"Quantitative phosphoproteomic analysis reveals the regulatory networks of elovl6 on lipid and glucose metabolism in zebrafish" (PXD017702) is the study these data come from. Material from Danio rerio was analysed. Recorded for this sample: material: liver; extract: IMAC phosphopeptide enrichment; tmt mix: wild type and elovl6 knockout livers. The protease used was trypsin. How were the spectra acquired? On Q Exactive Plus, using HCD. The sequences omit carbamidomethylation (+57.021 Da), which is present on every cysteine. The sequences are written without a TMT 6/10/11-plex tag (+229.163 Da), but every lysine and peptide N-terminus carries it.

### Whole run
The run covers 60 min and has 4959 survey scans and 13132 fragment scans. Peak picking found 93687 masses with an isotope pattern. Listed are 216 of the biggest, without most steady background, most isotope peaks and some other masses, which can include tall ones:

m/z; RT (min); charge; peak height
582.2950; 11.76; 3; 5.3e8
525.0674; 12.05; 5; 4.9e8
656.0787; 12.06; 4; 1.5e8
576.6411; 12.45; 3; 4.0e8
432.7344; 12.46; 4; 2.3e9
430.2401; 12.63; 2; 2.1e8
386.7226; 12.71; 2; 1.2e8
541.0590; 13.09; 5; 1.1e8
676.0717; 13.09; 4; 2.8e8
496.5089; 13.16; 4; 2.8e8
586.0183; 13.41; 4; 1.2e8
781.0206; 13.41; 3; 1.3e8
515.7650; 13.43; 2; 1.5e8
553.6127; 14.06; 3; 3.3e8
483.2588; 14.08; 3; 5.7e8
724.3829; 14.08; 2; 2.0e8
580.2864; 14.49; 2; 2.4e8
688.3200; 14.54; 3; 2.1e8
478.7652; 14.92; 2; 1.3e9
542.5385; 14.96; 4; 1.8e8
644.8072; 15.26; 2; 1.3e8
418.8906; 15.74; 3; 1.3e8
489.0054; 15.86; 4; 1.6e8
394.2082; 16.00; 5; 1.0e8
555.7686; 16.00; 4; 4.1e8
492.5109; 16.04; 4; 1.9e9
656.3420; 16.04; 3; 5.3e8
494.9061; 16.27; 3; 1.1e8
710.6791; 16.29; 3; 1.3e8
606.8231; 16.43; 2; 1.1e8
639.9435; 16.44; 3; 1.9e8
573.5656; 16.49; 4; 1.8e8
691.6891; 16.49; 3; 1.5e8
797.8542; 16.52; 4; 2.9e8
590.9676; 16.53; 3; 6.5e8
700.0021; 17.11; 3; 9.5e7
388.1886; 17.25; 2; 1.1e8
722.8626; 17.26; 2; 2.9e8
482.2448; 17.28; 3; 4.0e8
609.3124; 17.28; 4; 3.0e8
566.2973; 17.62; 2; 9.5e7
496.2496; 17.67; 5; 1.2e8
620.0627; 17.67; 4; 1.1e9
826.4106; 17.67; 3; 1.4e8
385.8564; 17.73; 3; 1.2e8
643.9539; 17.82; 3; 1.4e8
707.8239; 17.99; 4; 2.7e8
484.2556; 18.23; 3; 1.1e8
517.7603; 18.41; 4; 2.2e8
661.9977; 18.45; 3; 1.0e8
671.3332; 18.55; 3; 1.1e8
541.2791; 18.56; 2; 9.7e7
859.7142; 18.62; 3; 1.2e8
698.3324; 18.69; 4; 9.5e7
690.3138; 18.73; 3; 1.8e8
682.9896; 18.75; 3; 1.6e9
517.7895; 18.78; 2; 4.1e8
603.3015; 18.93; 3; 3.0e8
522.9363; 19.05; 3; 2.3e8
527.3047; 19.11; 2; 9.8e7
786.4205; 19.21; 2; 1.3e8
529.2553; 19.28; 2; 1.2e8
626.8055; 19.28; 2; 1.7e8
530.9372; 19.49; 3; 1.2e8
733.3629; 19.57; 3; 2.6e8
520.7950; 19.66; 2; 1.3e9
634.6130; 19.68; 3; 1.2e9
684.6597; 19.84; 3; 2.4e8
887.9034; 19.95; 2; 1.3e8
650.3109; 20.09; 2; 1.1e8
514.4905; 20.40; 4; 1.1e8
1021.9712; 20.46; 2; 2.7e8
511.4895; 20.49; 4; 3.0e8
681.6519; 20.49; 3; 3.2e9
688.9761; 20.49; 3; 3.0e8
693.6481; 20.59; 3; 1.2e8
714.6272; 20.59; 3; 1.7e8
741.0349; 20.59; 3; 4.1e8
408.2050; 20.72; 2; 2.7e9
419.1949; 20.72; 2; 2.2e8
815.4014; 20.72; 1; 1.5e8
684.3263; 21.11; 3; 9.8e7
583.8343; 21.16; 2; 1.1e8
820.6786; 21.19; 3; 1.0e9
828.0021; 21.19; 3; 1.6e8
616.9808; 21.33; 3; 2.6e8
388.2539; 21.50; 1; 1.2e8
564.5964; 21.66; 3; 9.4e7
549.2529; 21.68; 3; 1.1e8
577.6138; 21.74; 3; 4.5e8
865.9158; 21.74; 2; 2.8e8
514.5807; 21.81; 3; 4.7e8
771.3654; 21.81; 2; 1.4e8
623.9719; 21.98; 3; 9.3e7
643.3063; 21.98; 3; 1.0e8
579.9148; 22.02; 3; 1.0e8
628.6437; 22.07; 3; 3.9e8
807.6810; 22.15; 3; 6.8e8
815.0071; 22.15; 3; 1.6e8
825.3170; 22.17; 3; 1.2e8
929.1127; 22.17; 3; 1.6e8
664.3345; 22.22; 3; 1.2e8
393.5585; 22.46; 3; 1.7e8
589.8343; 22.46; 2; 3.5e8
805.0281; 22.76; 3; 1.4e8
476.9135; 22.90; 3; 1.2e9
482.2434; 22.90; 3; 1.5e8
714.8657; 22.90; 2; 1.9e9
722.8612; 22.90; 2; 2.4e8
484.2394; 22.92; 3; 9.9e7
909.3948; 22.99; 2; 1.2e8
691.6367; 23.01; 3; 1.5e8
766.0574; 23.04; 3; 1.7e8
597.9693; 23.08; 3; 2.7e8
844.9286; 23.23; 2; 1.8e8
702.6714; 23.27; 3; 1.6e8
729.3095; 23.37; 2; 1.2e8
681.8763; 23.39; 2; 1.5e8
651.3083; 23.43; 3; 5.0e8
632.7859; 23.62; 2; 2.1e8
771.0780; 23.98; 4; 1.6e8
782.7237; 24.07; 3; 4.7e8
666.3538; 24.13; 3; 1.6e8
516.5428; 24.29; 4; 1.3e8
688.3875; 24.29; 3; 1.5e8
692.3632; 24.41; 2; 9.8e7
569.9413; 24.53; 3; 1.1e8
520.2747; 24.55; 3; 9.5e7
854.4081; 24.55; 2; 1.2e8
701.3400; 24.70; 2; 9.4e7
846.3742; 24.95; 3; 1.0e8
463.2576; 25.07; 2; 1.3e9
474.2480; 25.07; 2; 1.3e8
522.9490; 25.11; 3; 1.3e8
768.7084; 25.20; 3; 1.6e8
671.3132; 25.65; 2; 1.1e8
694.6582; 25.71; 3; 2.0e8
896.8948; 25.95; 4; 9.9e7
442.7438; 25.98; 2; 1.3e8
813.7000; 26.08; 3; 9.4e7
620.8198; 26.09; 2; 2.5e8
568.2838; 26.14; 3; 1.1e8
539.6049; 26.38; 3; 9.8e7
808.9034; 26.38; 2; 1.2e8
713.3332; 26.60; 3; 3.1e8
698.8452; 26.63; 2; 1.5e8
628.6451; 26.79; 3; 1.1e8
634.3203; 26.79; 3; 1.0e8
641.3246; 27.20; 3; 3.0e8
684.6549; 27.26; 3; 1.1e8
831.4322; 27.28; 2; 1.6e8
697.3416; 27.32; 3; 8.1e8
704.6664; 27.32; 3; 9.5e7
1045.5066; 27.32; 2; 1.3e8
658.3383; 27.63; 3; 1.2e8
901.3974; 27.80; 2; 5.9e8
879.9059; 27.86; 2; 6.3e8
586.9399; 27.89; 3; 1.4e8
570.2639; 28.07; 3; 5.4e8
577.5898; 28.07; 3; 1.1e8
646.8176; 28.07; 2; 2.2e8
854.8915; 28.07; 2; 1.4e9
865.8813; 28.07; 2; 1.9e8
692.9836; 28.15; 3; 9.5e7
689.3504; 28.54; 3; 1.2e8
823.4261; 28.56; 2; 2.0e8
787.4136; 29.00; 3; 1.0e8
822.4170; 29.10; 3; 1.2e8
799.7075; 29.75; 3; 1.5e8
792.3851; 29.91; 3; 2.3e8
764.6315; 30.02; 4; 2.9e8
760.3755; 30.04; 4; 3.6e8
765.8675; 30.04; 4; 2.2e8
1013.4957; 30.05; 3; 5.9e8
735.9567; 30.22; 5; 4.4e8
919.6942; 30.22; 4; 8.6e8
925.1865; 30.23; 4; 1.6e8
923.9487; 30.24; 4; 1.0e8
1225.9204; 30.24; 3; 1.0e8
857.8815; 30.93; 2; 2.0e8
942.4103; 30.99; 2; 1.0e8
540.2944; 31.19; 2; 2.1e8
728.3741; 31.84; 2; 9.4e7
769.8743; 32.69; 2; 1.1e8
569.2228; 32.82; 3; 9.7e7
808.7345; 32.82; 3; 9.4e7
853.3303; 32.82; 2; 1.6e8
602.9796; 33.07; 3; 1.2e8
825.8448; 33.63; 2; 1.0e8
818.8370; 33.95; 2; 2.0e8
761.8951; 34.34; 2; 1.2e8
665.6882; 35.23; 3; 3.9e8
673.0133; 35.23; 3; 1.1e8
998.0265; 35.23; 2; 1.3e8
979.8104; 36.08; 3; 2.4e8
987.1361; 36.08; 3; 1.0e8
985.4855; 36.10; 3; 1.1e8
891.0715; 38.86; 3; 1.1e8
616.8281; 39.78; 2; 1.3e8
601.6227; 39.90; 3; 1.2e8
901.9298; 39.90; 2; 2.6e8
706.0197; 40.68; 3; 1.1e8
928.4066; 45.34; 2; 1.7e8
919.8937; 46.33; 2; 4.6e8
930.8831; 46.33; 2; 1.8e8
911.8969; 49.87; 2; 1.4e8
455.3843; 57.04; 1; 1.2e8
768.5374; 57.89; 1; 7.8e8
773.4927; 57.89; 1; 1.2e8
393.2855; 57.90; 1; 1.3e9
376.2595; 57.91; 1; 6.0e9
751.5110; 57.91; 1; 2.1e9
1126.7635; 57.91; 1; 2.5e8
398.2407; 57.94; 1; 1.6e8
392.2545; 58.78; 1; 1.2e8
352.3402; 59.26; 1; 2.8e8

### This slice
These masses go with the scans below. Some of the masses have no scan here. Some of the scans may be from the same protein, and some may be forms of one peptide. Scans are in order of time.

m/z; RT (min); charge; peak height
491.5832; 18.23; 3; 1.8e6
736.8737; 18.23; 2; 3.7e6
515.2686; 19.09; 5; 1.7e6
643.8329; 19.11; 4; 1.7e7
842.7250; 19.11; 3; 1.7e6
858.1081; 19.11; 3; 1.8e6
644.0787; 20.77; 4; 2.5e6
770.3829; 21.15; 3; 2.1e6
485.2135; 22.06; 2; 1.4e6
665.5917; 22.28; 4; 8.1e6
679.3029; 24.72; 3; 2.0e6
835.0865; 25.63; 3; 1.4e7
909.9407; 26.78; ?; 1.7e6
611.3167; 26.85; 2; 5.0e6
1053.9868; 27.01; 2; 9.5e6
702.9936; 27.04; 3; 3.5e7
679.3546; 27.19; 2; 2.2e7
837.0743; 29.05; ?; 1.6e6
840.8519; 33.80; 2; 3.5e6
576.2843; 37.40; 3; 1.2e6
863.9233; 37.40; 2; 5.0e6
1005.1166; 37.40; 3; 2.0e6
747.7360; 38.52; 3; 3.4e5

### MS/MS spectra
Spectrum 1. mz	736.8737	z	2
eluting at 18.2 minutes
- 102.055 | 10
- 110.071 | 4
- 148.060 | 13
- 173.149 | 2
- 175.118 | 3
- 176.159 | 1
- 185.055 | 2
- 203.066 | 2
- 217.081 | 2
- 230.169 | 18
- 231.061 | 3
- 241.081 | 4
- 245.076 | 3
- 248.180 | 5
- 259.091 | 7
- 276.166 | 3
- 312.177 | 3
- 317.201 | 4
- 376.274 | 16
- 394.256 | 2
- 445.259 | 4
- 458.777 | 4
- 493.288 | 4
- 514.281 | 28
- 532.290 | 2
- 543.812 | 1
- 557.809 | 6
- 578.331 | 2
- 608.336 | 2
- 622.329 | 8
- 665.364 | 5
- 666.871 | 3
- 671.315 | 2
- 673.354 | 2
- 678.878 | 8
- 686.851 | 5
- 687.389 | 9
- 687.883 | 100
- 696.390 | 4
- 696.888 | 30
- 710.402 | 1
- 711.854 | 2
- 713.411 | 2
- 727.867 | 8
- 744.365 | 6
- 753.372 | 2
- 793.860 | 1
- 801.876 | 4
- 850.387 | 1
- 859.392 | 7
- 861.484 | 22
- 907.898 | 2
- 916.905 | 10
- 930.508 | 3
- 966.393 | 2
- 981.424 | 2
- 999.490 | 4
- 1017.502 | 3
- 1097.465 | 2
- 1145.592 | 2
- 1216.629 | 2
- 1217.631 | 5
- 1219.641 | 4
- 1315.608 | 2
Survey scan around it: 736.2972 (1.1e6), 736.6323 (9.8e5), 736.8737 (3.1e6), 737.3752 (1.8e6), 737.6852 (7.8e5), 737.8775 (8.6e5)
Top hit: SQS(ph)PVSSDK (0.99)
Source protein: tRNA-splicing endonuclease subunit Sen54 isoform X1 (tsen54, A0AC58IRT6)
Explained peaks: internal-SD-H2O (185.055); internal-SD (203.066); intact tag (230.169); b1 (317.201); y1 (376.274); b2 (445.259); b3-H3PO4 (514.281); y3 (578.331); y4 (665.364); p-H3PO4++ (687.883); b5-H3PO4 (710.402); p-H2O++ (727.867); y6 (861.484); y7-H3PO4 (930.508); b8-H3PO4 (999.490); b8 (1097.465)

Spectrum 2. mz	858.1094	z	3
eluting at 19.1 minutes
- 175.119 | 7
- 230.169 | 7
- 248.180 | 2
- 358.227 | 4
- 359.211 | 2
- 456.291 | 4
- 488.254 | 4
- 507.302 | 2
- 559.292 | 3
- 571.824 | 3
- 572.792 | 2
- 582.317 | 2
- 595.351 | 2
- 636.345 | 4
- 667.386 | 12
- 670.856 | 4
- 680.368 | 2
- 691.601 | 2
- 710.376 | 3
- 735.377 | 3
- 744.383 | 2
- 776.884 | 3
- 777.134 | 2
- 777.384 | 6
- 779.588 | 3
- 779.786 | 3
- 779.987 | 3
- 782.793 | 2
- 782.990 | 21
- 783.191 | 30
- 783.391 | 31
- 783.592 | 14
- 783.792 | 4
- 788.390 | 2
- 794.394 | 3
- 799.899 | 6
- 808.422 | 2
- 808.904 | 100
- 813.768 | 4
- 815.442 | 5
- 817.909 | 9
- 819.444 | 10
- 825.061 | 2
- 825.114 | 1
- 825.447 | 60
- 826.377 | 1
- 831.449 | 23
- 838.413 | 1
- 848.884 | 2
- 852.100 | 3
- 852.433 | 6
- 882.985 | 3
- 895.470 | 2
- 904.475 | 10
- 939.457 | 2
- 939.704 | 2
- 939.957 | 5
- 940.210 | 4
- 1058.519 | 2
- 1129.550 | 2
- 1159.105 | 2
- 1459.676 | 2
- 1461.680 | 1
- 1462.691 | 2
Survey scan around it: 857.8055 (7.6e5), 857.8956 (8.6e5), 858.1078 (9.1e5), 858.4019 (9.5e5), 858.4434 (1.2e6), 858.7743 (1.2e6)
Top hit: QSHQPLLRPNNHSS(ph)PNPALR (0.80); or QSHQPLLRPNNHS(ph)SPNPALR (0.10)
The site of the modification is ambiguous.
Source protein: DnaJ homolog subfamily B member 2 isoform X1 (dnajb2, A0AC58GEG0)
Explained peaks, assuming the first: y1 (175.119); intact tag (230.169); b1 (358.227); y4 (456.291); b3 (582.317); b8++ (595.351); y6 (667.386); b4 (710.376); p-H3PO4+++ (825.447); p-H2O+++ (852.100); p-NH3+++ (852.433); y16-H3PO4++ (882.985); b14-H3PO4++ (904.475)

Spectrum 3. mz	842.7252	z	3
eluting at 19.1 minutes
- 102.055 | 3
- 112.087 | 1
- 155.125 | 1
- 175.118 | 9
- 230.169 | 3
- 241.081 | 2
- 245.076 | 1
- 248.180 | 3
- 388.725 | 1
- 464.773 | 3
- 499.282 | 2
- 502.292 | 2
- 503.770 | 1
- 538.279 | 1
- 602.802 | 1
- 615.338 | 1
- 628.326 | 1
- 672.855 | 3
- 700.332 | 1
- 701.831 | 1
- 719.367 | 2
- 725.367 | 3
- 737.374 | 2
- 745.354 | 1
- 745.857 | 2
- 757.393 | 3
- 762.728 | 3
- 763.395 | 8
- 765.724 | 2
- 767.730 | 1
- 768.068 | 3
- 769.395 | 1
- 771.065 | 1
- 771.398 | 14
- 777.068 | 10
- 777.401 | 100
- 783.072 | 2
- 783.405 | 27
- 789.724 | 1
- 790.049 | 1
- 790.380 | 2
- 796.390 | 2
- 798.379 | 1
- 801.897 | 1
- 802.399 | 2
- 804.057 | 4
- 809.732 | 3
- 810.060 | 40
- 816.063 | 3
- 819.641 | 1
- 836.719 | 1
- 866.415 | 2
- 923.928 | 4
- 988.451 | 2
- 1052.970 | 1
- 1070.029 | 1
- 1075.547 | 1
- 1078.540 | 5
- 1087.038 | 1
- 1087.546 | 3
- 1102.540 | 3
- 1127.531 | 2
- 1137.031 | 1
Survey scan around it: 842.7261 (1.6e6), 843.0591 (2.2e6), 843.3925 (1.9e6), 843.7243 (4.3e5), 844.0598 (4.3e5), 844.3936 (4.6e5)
Top hit: TLARQES(ph)EES(ph)TEEKDR (0.35); or TLARQES(ph)EEST(ph)EEKDR (0.05)
The site of the modification is ambiguous.
Source protein: Uncharacterized protein si:dkeyp-121d4.3 isoform X1 (si:dkeyp-121d4.3, A0ACD6B5J0), if the peptide is right
Explained peaks, assuming the first: immonium E (102.055); immonium R-NH3 (112.087); y1 (175.118); intact tag (230.169); y4++ (388.725); b6++ (464.773); b7-H3PO4++ (499.282); y6++ (503.770); y7-H3PO4++ (538.279); y8-H3PO4++ (602.802); b9-H3PO4++ (628.326); p-H3PO4+++ (810.060); p-H2O+++ (836.719); b14-H3PO4++ (1070.029); y7-H3PO4 (1075.547); b15-H3PO4++ (1127.531)

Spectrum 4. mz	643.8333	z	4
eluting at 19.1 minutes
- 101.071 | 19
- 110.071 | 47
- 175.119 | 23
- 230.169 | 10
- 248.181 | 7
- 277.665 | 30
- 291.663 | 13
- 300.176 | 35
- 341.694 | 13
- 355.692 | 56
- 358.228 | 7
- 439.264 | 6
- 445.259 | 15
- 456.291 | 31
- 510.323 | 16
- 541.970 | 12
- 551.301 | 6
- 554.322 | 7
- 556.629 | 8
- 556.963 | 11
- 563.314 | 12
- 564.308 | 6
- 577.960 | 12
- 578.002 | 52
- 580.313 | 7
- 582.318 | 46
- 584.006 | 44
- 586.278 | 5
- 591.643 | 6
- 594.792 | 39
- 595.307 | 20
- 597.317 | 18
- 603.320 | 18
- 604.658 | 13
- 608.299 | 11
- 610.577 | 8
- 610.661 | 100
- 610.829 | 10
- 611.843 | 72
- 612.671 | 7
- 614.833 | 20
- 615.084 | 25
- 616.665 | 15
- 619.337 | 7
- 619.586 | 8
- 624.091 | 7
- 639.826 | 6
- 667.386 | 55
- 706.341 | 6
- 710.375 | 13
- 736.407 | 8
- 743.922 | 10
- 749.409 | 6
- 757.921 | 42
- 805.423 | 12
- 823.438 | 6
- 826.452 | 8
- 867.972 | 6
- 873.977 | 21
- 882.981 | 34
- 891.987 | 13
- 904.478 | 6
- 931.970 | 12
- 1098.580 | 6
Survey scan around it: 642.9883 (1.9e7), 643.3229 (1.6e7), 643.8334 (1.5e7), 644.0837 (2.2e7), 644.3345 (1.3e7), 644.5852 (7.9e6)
Top hit: QSHQPLLRPNNHSS(ph)PNPALR (0.95)
Source protein: DnaJ homolog subfamily B member 2 isoform X1 (dnajb2, A0AC58GEG0)
Explained peaks: immonium Q (101.071); immonium H (110.071); y1 (175.119); intact tag (230.169); b3++ (291.663); b4++ (355.692); b1 (358.228); y4-NH3 (439.264); b2 (445.259); y4 (456.291); b12+++ (551.301); a3 (554.322); b3-H2O (564.308); b13+++ (580.313); b3 (582.318); y11-H3PO4++ (594.792); p-H3PO4++++ (619.337); p-H3PO4++++ 13C (619.586); y6 (667.386); b16+++ (706.341); b4 (710.375); y7-H3PO4 (736.407); b11-NH3++ (749.409); b11++ (757.921); y8-H3PO4 (823.438); b12++ (826.452); y16-H3PO4++ (882.981); b14-H3PO4++ (904.478); y16++ (931.970)

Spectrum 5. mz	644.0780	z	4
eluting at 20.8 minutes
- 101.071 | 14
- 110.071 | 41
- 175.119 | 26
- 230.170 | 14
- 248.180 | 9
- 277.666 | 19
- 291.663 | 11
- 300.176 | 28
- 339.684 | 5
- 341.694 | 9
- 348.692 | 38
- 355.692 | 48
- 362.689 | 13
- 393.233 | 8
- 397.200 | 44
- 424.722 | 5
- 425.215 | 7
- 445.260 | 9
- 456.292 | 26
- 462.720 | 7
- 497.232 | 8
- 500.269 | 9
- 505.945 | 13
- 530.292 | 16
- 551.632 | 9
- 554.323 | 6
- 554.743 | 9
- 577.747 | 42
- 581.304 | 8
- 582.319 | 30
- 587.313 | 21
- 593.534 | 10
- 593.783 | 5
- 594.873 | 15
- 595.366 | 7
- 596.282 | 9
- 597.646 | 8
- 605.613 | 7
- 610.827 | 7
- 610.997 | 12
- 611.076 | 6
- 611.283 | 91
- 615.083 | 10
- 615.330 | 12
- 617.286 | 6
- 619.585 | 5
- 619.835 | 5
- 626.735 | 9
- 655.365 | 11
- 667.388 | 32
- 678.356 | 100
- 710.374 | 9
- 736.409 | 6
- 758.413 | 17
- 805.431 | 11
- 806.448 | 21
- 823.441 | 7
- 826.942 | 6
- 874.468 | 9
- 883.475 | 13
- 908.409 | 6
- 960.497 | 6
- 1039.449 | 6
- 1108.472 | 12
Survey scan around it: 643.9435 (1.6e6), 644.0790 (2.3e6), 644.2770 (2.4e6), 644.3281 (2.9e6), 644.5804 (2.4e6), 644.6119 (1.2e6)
Relative to scan 4, this peptide measures about 0.98 Da heavier. The peaks in common include scan 4's b2, b3, b3++, b4, b4++, y1, y4 and y6. Moved by the same mass, divided by the ion's charge: that scan's b11++ to 758.413, b12++ to 826.942, b12+++ to 551.632.
Top hit: QSHQPLLRPNN(deam)HS(ph)SPNPALR (0.50); or QSHQPLLRPN(deam)NHS(ph)SPNPALR (0.30)
Source protein: DnaJ homolog subfamily B member 2 isoform X1 (dnajb2, A0AC58GEG0)
Explained peaks, assuming the first: immonium Q (101.071); immonium H (110.071); y1 (175.119); intact tag (230.170); b3++ (291.663); b4++ (355.692); b2 (445.260); y4 (456.292); b11+++ (505.945); b12+++ (551.632); a3 (554.323); b3 (582.319); p-H3PO4++++ (619.585); p-H3PO4++++ 13C (619.835); y6 (667.388); b4 (710.374); y7-H2O (736.409); b11++ (758.413); y8-H3PO4 (823.441); b12++ (826.942); y16-H3PO4++ (883.475); y9-H3PO4 (960.497)

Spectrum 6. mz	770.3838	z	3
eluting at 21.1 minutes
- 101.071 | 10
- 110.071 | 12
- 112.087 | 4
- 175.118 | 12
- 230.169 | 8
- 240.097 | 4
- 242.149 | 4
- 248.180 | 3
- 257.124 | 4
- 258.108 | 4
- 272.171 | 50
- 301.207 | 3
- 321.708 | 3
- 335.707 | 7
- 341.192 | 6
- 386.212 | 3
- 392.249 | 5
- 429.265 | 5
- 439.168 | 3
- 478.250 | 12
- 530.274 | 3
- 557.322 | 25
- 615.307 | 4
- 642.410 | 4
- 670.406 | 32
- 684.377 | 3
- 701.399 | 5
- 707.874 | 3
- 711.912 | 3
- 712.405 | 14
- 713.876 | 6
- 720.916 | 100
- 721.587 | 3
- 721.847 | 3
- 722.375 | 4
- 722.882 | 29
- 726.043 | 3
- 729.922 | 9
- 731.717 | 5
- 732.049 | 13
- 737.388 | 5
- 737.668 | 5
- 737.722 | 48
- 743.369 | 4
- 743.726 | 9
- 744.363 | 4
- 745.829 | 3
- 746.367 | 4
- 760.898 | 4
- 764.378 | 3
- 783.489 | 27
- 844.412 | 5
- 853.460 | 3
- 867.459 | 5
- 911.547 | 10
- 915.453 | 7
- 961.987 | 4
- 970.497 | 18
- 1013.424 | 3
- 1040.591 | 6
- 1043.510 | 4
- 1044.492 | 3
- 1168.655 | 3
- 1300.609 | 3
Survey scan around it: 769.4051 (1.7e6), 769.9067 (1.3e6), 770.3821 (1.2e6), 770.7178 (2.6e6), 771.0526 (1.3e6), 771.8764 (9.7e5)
Top hit: AQQIIQQ(deam)QQATQHHS(ph)PR (0.85)
Source protein: Bromodomain-containing protein 4 (brd4, F1R5H6)
Explained peaks: immonium Q (101.071); immonium H (110.071); immonium R-NH3 (112.087); y1 (175.118); intact tag (230.169); internal-QI (242.149); internal-QQ (257.124); internal-QQ(deam) (258.108); y2 (272.171); b1 (301.207); y3-H3PO4 (341.192); b2 (429.265); y3 (439.168); y4-H3PO4 (478.250); b3 (557.322); y5-H3PO4 (615.307); a4 (642.410); b4 (670.406); p-H3PO4+++ (737.722); y6-H3PO4 (743.369); p-H2O+++ (764.378); b5 (783.489); y7-H3PO4 (844.412); b13++ (867.459); b6 (911.547); y8-H3PO4 (915.453); b15-H3PO4++ (970.497); y8 (1013.424); b7 (1040.591); y9-H3PO4 (1043.510); b8 (1168.655); y11-H3PO4 (1300.609)

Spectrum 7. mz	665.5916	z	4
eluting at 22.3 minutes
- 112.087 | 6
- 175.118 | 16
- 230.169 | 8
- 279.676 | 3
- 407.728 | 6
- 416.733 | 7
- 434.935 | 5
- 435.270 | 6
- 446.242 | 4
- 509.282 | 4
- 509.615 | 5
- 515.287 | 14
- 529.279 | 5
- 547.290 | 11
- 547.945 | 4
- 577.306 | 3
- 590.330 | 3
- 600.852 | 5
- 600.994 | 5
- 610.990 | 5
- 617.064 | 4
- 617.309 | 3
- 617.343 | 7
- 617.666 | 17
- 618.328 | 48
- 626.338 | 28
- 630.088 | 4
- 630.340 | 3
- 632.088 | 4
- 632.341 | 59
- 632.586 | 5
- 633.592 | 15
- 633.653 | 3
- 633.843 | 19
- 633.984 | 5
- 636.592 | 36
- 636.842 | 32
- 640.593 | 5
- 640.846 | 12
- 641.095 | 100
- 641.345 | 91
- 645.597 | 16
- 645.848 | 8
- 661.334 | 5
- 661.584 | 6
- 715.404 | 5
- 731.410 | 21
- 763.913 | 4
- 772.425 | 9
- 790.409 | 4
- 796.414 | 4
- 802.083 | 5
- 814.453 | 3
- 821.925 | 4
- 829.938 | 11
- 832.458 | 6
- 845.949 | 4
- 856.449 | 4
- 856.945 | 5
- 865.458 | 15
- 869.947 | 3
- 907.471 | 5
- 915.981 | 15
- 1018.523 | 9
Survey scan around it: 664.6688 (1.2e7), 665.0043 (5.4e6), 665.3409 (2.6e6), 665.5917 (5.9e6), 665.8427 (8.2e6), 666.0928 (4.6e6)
Top hit: SETALTADNTQS(ph)SKENIRR (0.50); or SETALTADNTQSS(ph)KENIRR (0.50)
The site of the modification is ambiguous.
Source protein: Secretory calcium-binding phosphoprotein 1 (scpp1, B9UIU1)
Explained peaks, assuming the first: immonium R-NH3 (112.087); y1 (175.118); intact tag (230.169); y4++ (279.676); b2 (446.242); b3-H2O (529.279); b3 (547.290); y11+++ (547.945); a4 (590.330); y8-H3PO4++ (600.852); b4 (618.328); p-H3PO4++++ (641.095); p-H3PO4++++ 13C (641.345); p-NH3++++ (661.334); p-NH3++++ 13C (661.584); y10-H3PO4++ (715.404); b5 (731.410); y11-H3PO4++ (772.425); b6-H2O (814.453); y12-H3PO4++ (829.938); b6 (832.458); y13-H3PO4++ (865.458); y14-H3PO4++ (915.981); b8 (1018.523)

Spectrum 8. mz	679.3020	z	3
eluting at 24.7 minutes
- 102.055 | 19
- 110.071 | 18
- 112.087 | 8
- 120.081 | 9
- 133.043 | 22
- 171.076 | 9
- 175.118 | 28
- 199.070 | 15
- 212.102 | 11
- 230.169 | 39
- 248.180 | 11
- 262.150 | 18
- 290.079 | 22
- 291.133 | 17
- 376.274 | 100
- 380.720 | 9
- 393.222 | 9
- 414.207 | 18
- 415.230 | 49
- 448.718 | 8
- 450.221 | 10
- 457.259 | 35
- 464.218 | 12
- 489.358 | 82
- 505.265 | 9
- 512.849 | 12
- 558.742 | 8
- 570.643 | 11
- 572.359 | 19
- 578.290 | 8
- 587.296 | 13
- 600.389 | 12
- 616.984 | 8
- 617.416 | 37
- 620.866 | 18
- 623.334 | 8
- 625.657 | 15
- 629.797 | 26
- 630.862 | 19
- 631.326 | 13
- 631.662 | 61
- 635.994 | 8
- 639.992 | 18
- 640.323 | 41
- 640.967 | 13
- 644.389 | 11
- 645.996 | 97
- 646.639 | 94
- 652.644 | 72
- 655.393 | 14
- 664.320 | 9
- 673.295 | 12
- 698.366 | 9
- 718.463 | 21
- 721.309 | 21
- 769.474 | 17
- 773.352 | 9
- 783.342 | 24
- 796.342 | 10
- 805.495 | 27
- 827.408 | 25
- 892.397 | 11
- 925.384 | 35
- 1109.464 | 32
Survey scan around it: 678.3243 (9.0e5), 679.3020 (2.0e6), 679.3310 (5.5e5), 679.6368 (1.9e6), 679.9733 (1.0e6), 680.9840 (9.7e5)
Top hit: TLCRS(ph)PNDTCEFAR (0.90)
Source protein: BUB1 mitotic checkpoint serine/threonine kinase Ba (bub1ba, F1Q636)
Explained peaks: immonium E (102.055); immonium R-NH3 (112.087); immonium F (120.081); immonium C(cam) (133.043); y1 (175.118); intact tag (230.169); b4++ (380.720); y3 (393.222); b5-H3PO4++ (415.230); b5++ (464.218); b8-H3PO4++ (578.290); p-H3PO4+++ (646.639); p-H2O+++ (673.295); b11-H3PO4++ (773.352); y6 (783.342); y9 (1109.464)

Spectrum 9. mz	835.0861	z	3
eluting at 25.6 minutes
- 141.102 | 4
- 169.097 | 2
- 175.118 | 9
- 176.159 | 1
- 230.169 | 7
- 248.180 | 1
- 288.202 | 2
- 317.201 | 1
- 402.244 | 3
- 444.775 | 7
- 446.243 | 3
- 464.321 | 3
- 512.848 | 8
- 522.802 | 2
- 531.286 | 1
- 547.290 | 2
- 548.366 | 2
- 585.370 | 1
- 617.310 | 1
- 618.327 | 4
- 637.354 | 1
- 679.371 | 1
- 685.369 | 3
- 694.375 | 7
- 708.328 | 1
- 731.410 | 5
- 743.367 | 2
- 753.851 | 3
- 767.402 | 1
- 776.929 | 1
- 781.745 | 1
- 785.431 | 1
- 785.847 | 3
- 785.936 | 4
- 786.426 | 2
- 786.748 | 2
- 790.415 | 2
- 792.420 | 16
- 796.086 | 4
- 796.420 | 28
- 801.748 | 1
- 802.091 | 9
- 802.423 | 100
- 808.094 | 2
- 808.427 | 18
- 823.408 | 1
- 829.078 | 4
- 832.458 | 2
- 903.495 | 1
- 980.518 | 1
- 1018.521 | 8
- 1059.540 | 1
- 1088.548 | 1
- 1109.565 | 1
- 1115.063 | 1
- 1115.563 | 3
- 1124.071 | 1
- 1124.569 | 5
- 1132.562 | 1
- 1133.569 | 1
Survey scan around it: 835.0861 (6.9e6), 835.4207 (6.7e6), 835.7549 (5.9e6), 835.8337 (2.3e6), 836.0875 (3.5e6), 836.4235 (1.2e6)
Top hit: SETALTADNTQSS(ph)KENIR (0.55); or SETALTADNTQS(ph)SKENIR (0.45)
The site of the modification is ambiguous.
Source protein: Secretory calcium-binding phosphoprotein 1 (scpp1, B9UIU1)
Explained peaks, assuming the first: y1 (175.118); intact tag (230.169); y2 (288.202); b1 (317.201); y3 (402.244); y5++ (444.775); b2 (446.243); y7-H3PO4++ (522.802); y4 (531.286); b3 (547.290); b4 (618.327); y9-H3PO4++ (637.354); y10-H3PO4++ (694.375); b5 (731.410); y10++ (743.367); p-H3PO4+++ (802.423); p-H2O+++ (829.078); b6 (832.458); b7 (903.495); y16-H3PO4++ (980.518); b8 (1018.521); b16-H3PO4++ (1059.540); y7-H2O (1124.569); b9 (1132.562); b9 13C (1133.569)

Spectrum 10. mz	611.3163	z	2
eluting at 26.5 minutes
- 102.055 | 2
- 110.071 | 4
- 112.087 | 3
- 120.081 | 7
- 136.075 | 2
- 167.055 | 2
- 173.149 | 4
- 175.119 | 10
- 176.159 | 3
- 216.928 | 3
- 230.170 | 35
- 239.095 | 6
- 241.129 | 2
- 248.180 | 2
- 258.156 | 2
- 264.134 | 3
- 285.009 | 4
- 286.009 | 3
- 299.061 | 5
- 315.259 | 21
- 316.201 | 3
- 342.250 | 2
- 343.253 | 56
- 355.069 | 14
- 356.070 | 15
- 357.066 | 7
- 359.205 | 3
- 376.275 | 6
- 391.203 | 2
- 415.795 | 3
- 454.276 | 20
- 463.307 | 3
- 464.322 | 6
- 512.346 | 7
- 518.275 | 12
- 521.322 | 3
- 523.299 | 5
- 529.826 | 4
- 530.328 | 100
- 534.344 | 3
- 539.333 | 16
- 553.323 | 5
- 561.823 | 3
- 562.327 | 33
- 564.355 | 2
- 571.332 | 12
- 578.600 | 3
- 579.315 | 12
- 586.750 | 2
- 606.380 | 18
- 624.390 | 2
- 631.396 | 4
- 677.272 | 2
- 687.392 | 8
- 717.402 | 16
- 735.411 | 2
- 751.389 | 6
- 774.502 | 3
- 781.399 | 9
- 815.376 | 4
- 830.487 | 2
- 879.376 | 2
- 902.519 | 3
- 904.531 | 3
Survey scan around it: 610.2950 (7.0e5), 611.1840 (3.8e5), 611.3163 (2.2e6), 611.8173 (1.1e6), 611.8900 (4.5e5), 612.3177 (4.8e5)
Top hit: LPPS(ph)PVM(ox)R (0.55); or IPPS(ph)PVM(ox)R (0.35)
Mass alone cannot separate the I and L versions.
Source protein: Bromodomain-containing protein 4 (brd4, F1R5H6)
Explained peaks, assuming the first: immonium R-NH3 (112.087); y1 (175.119); intact tag (230.170); y2-CH4SO (258.156); a1 (315.259); b1 (343.253); y7-H3PO4++ (391.203); y4-CH4SO (454.276); y4 (518.275); p-H3PO4++ (562.327); p-CH4SO++ (579.315); b4-H3PO4 (606.380); y7-H3PO4 (781.399); y7-CH4SO (815.376); y7 (879.376)

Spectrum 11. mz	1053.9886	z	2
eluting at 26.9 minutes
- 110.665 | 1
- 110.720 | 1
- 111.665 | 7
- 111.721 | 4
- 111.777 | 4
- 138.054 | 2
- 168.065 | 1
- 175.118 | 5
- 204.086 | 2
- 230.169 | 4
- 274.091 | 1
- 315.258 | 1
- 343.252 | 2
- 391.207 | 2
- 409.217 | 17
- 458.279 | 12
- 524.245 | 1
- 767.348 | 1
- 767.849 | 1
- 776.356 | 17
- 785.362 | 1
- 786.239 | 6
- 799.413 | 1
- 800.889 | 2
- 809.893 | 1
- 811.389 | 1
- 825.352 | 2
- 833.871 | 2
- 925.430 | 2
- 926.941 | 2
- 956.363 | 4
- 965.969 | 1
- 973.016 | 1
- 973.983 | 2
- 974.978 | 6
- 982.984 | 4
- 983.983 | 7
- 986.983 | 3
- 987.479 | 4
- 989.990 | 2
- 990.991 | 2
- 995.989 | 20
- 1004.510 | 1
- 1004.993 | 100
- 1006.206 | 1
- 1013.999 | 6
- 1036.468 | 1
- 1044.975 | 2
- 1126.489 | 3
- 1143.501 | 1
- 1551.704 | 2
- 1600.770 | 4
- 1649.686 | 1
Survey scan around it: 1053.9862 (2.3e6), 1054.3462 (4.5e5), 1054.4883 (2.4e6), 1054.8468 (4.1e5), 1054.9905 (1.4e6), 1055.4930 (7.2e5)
Top hit: IN(deam)GT(ph)GGSRENSTVDFSR (0.90)
Source protein: Anion exchange protein (slc4a7, A0A8M9PN97)
Explained peaks: y1 (175.118); intact tag (230.169); a1 (315.258); b1 (343.252); y3-H2O (391.207); y3 (409.217); b2 (458.279); y4 (524.245); y15-H3PO4++ (776.356); b7-H3PO4 (799.413); b14-H3PO4++ (800.889); y7 (811.389); y15++ (825.352); y16-H3PO4++ (833.871); y8 (925.430); p-H3PO4++ (1004.993); b8-NH3 (1036.468); p-H2O++ (1044.975); y15-H3PO4 (1551.704); b14-H3PO4 (1600.770); y15 (1649.686)

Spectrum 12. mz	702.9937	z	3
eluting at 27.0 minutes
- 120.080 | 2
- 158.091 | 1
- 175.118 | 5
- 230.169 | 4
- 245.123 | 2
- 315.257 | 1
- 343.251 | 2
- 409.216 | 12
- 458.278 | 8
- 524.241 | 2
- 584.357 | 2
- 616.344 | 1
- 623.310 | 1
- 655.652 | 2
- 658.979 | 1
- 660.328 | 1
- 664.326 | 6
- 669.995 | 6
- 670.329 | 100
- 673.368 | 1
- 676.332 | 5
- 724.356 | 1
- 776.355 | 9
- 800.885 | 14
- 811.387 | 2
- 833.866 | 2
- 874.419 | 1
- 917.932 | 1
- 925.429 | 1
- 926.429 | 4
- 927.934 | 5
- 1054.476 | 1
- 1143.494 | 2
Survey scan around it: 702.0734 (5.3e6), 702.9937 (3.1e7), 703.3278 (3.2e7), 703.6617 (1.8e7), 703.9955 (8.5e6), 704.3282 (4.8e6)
Same neutral mass as scan 11, at another charge and at about the same time. Shared peaks include that scan's b1, b2, y1, y3, y4, y7 and y8.
Top hit: IN(deam)GT(ph)GGSRENSTVDFSR (0.90)
Source protein: Anion exchange protein (slc4a7, A0A8M9PN97)
Explained peaks: immonium F (120.080); y1-NH3 (158.091); y1 (175.118); intact tag (230.169); y2-NH3 (245.123); a1 (315.257); b1 (343.251); y3 (409.216); b2 (458.278); y4 (524.241); y5 (623.310); p-H3PO4+++ (670.329); y6 (724.356); y15-H3PO4++ (776.355); b14-H3PO4++ (800.885); y7 (811.387); y16-H3PO4++ (833.866); b15-H3PO4++ (874.419); b16-H3PO4++ (917.932); y8 (925.429); y9 (1054.476)

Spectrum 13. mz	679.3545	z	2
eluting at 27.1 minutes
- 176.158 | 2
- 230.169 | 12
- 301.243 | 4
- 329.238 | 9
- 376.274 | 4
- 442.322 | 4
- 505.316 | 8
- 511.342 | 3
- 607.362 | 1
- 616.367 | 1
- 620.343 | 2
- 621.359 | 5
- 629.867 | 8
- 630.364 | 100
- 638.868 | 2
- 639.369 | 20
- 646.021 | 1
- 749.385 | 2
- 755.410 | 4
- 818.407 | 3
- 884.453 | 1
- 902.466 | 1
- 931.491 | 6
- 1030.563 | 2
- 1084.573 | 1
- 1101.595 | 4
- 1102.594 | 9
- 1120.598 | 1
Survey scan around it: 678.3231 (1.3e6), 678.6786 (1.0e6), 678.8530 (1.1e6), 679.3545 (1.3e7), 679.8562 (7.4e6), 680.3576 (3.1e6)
Top hit: VIS(ph)EDEK (0.99)
Source protein: Large ribosomal subunit protein eL13 (rpl13, Q90Z10)
Explained peaks: intact tag (230.169); a1 (301.243); b1 (329.238); y1 (376.274); b2 (442.322); y2 (505.316); b3-H3PO4 (511.342); y3 (620.343); p-H3PO4++ (630.364); y4 (749.385); b5-H3PO4 (755.410); y5-H3PO4 (818.407); b6-H3PO4 (884.453); y6-H3PO4 (931.491)

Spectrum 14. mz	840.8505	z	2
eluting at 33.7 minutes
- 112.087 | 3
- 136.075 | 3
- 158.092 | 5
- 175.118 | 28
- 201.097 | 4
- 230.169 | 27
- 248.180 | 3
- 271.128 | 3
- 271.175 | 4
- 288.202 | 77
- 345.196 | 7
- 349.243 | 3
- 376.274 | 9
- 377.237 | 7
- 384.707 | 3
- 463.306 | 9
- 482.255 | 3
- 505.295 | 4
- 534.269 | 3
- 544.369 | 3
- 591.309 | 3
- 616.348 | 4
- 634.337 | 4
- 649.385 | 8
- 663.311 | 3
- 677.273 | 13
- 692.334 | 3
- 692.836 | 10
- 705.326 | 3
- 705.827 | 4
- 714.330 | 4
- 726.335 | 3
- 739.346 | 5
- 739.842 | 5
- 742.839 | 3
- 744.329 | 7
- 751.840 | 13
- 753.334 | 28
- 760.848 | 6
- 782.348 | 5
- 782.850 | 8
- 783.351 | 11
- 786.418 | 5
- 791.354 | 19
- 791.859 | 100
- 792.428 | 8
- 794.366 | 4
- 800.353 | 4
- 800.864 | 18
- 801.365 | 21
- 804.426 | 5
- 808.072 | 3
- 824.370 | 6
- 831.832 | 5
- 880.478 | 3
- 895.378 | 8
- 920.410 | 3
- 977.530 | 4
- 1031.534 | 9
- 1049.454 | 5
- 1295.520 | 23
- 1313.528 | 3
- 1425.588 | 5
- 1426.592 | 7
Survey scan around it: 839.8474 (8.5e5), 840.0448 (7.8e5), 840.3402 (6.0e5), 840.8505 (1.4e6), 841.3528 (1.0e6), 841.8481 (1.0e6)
Top hit: FQECGS(ph)EMDLR (0.99)
Source protein: Ceramide kinase (cerk, A5WVZ0)
Explained peaks: immonium R-NH3 (112.087); y1-NH3 (158.092); y1 (175.118); intact tag (230.169); y2-NH3 (271.175); y2 (288.202); a1 (349.243); b1 (377.237); b2 (505.295); y4 (534.269); b3 (634.337); y5 (663.311); p-H3PO4++ (791.859); b4 (794.366); b6-H3PO4 (920.410); b7-H3PO4 (1049.454); b9-H3PO4 (1295.520)

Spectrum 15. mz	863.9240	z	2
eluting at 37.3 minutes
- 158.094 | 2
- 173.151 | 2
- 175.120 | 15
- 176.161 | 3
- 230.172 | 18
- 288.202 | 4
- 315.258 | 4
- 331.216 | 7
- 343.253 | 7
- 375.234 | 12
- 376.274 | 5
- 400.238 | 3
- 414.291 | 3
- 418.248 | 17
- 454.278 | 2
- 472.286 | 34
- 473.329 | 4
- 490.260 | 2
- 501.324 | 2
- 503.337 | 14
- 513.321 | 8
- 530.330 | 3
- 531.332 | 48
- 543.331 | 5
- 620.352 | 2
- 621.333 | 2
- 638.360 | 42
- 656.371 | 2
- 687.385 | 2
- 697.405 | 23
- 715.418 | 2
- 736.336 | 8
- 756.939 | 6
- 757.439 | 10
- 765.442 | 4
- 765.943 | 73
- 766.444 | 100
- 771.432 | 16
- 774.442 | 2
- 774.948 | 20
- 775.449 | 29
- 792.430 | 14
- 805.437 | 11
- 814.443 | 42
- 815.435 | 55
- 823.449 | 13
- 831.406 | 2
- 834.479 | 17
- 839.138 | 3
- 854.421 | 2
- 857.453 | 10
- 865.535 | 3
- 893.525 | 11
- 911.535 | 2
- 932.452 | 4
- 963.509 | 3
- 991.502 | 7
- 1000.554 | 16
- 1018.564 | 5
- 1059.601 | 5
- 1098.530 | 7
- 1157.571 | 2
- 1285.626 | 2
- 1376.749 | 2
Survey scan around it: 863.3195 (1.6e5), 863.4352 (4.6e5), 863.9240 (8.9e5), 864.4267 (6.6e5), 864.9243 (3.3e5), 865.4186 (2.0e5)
Top hit: TSIPS(ph)PVPS(ph)PSLR (0.99)
Source protein: Ankyrin repeat and sterile alpha motif domain-containing protein 1B (anks1b, A5PMU4)
Explained peaks: y1-NH3 (158.094); y1 (175.120); intact tag (230.172); y2 (288.202); b1 (331.216); y3 (375.234); b2-H2O (400.238); b2 (418.248); y4-H2O (454.278); y4 (472.286); a3 (503.337); b3-H2O (513.321); b3 (531.332); y6-H3PO4 (638.360); b5-H3PO4 (697.405); y6 (736.336); y8-H3PO4 (834.479); b7-H3PO4 (893.525); y8 (932.452); a7 (963.509); b7 (991.502); y10-H3PO4 (1098.530); b9-H3PO4 (1157.571)

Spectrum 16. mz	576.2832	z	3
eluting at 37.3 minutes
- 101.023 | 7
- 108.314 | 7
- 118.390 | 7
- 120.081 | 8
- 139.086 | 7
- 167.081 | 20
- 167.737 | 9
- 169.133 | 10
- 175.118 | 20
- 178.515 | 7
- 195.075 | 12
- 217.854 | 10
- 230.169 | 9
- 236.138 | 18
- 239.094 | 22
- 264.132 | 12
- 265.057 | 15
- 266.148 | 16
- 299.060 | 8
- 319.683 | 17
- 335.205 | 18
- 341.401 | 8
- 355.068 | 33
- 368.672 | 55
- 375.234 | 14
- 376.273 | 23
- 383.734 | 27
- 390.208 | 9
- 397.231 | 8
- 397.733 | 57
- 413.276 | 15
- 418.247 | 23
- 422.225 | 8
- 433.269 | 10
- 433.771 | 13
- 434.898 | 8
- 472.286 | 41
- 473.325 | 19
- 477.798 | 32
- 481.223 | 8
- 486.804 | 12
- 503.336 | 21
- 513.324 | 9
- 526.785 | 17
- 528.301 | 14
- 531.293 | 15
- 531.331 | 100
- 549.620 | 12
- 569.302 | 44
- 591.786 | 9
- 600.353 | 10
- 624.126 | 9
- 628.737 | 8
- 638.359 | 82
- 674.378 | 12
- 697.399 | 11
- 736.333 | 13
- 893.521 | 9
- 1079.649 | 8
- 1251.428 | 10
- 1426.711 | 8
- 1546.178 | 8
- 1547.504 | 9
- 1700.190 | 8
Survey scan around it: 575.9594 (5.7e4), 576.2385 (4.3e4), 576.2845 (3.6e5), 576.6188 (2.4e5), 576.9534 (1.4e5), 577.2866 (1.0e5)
Same neutral mass as scan 15, in a different charge state and at about the same time. The peaks in common include scan 15's b2, b3, y1, y3, y4 and y6.
Top hit: TSIPS(ph)PVPS(ph)PSLR (0.99)
Source protein: Ankyrin repeat and sterile alpha motif domain-containing protein 1B (anks1b, A5PMU4)
Explained peaks: y1 (175.118); intact tag (230.169); y6-H3PO4++ (319.683); y6++ (368.672); y3 (375.234); b2 (418.247); y4 (472.286); a3 (503.336); b3-H2O (513.324); b3 (531.331); y6-H3PO4 (638.359); b5-H3PO4 (697.399); y6 (736.333); b7-H3PO4 (893.521)

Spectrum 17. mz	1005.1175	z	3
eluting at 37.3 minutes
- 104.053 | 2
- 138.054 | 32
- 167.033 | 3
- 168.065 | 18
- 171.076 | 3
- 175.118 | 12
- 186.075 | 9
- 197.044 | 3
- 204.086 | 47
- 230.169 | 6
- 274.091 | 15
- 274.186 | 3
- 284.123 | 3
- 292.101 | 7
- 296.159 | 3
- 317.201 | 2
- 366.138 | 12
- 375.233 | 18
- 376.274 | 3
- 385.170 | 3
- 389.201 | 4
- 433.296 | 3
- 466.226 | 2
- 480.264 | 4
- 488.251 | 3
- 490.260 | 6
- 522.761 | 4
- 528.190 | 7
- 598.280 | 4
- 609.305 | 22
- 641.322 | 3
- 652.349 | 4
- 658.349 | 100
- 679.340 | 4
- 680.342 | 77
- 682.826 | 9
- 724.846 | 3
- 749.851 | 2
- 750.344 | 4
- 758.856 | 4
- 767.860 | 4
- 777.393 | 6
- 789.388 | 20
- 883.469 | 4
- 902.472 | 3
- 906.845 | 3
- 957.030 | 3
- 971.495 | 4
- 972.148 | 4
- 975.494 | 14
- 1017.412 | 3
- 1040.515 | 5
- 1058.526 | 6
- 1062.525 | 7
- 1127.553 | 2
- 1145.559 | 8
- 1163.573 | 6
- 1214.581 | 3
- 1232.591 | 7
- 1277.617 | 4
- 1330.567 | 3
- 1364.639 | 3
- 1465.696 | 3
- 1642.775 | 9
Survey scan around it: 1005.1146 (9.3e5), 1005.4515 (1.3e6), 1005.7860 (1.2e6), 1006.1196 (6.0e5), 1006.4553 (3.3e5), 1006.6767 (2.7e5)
Top hit: SYEAPPTSTNSTSMSSSS(ph)LMPADTVR (0.75); or SYEAPPTSTNSTSMSSS(ph)SLMPADTVR (0.20)
The site of the modification is ambiguous.
Source protein: MAGUK p55 subfamily member 6a isoform X2 (pals2a, A0AC58HFX7)
Explained peaks, assuming the first: immonium M (104.053); y1 (175.118); intact tag (230.169); y2 (274.186); internal-PAD (284.123); internal-PPT (296.159); b1 (317.201); y3 (375.233); internal-PADT (385.170); b2 (480.264); y4 (490.260); internal-PPTSTN (598.280); b3 (609.305); y6-NH3 (641.322); a4 (652.349); y6 (658.349); b4 (680.342); b5 (777.393); y7 (789.388); y8 (902.472); y9-H3PO4 (971.495); b7 (975.494); y10-H3PO4 (1058.526); b8 (1062.525); b9-H2O (1145.559); b9 (1163.573); y12-H3PO4 (1232.591); b10 (1277.617); y12 (1330.567); b11 (1364.639); b12 (1465.696)

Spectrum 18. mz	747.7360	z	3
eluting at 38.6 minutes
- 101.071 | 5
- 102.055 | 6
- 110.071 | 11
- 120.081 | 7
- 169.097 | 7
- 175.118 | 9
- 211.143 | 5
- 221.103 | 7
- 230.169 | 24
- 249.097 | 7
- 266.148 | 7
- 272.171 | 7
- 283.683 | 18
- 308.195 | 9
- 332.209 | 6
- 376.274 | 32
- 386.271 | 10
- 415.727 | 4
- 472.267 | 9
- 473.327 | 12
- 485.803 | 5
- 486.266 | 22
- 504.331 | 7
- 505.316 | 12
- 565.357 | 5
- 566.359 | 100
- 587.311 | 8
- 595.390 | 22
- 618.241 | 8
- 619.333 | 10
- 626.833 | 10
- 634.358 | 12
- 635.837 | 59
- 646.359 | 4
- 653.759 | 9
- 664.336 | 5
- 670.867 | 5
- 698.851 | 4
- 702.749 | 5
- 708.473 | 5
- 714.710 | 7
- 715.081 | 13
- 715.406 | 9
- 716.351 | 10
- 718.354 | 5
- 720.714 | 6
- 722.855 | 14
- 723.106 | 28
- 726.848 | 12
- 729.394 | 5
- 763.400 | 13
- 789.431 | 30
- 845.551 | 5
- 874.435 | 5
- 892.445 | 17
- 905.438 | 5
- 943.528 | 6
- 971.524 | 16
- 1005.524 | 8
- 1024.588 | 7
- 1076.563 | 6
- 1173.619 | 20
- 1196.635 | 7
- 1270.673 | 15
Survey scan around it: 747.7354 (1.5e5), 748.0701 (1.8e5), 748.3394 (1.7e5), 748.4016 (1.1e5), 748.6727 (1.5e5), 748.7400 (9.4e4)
Top hit: RPT(ph)PPLPPALEEEEK (0.99)
Source protein: Ankyrin repeat and sterile alpha motif domain-containing protein 1B (anks1b, A5PMU4)
Explained peaks: immonium E (102.055); internal-PA (169.097); internal-PL (211.143); intact tag (230.169); internal-PPA (266.148); b3-H3PO4++ (283.683); internal-PPL (308.195); b4-H3PO4++ (332.209); y1 (376.274); b1 (386.271); b7-H3PO4++ (485.803); b6++ (486.266); y2 (505.316); b3-H3PO4 (566.359); y8++ (587.311); y9-H2O++ (626.833); y3 (634.358); y9++ (635.837); b3 (664.336); p-H3PO4+++ (715.081); y4 (763.400); y12++ (789.431); y5-H2O (874.435); y5 (892.445); a6 (943.528); b6 (971.524); y6 (1005.524); y7 (1076.563); y8 (1173.619); y9 (1270.673)

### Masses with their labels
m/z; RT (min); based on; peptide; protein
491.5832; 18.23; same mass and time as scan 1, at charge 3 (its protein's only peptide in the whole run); SQS(ph)PVSSDK; tsen54 (rests on one peptide)
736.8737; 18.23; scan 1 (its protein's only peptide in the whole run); SQS(ph)PVSSDK; tsen54 (rests on one peptide)
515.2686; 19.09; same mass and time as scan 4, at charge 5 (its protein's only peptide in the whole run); QSHQPLLRPNNHSS(ph)PNPALR; dnajb2 (rests on one peptide)
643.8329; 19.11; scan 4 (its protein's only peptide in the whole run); QSHQPLLRPNNHSS(ph)PNPALR; dnajb2 (rests on one peptide)
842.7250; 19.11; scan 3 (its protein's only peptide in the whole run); TLARQES(ph)EES(ph)TEEKDR (only a guess); si:dkeyp-121d4.3, if the peptide is right (rests on one peptide)
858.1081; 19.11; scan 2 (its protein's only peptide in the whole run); QSHQPLLRPNNHSS(ph)PNPALR (site uncertain); dnajb2 (rests on one peptide)
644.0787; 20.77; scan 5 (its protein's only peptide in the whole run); QSHQPLLRPNN(deam)HS(ph)SPNPALR (uncertain); dnajb2 (rests on one peptide)
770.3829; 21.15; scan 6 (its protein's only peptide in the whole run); AQQIIQQ(deam)QQATQHHS(ph)PR; brd4 (rests on one peptide)
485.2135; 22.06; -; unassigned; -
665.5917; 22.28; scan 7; SETALTADNTQS(ph)SKENIRR (site uncertain); scpp1
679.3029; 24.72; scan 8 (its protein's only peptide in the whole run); TLCRS(ph)PNDTCEFAR; bub1ba (rests on one peptide)
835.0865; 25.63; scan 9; SETALTADNTQSS(ph)KENIR (site uncertain); scpp1
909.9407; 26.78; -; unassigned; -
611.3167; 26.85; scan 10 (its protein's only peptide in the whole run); LPPS(ph)PVM(ox)R (I or L uncertain); brd4 (rests on one peptide)
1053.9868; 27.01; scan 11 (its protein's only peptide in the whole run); IN(deam)GT(ph)GGSRENSTVDFSR; slc4a7 (rests on one peptide)
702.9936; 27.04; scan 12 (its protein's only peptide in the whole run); IN(deam)GT(ph)GGSRENSTVDFSR; slc4a7 (rests on one peptide)
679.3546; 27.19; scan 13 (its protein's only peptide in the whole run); VIS(ph)EDEK; rpl13 (rests on one peptide)
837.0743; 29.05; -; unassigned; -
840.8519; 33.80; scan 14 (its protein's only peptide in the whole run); FQECGS(ph)EMDLR; cerk (rests on one peptide)
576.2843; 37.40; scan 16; TSIPS(ph)PVPS(ph)PSLR; anks1b
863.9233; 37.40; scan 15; TSIPS(ph)PVPS(ph)PSLR; anks1b
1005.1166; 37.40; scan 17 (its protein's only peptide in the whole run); SYEAPPTSTNSTSMSSSS(ph)LMPADTVR (site uncertain); pals2a (rests on one peptide)
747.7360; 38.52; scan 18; RPT(ph)PPLPPALEEEEK; anks1b

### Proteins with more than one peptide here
- Scans 6 and 10: 2 peptides of Bromodomain-containing protein 4 (brd4, F1R5H6). These scans cover residues 1110-1126 and 1184-1191 of its 1444 residues.
- Scans 7 and 9: 2 peptides of Secretory calcium-binding phosphoprotein 1 (scpp1, B9UIU1). These scans cover residues 94-112 of its 258 residues.
- Scans 15, 16 and 18: 2 peptides of Ankyrin repeat and sterile alpha motif domain-containing protein 1B (anks1b, A5PMU4). These scans cover residues 308-320 and 384-398 of its 1280 residues.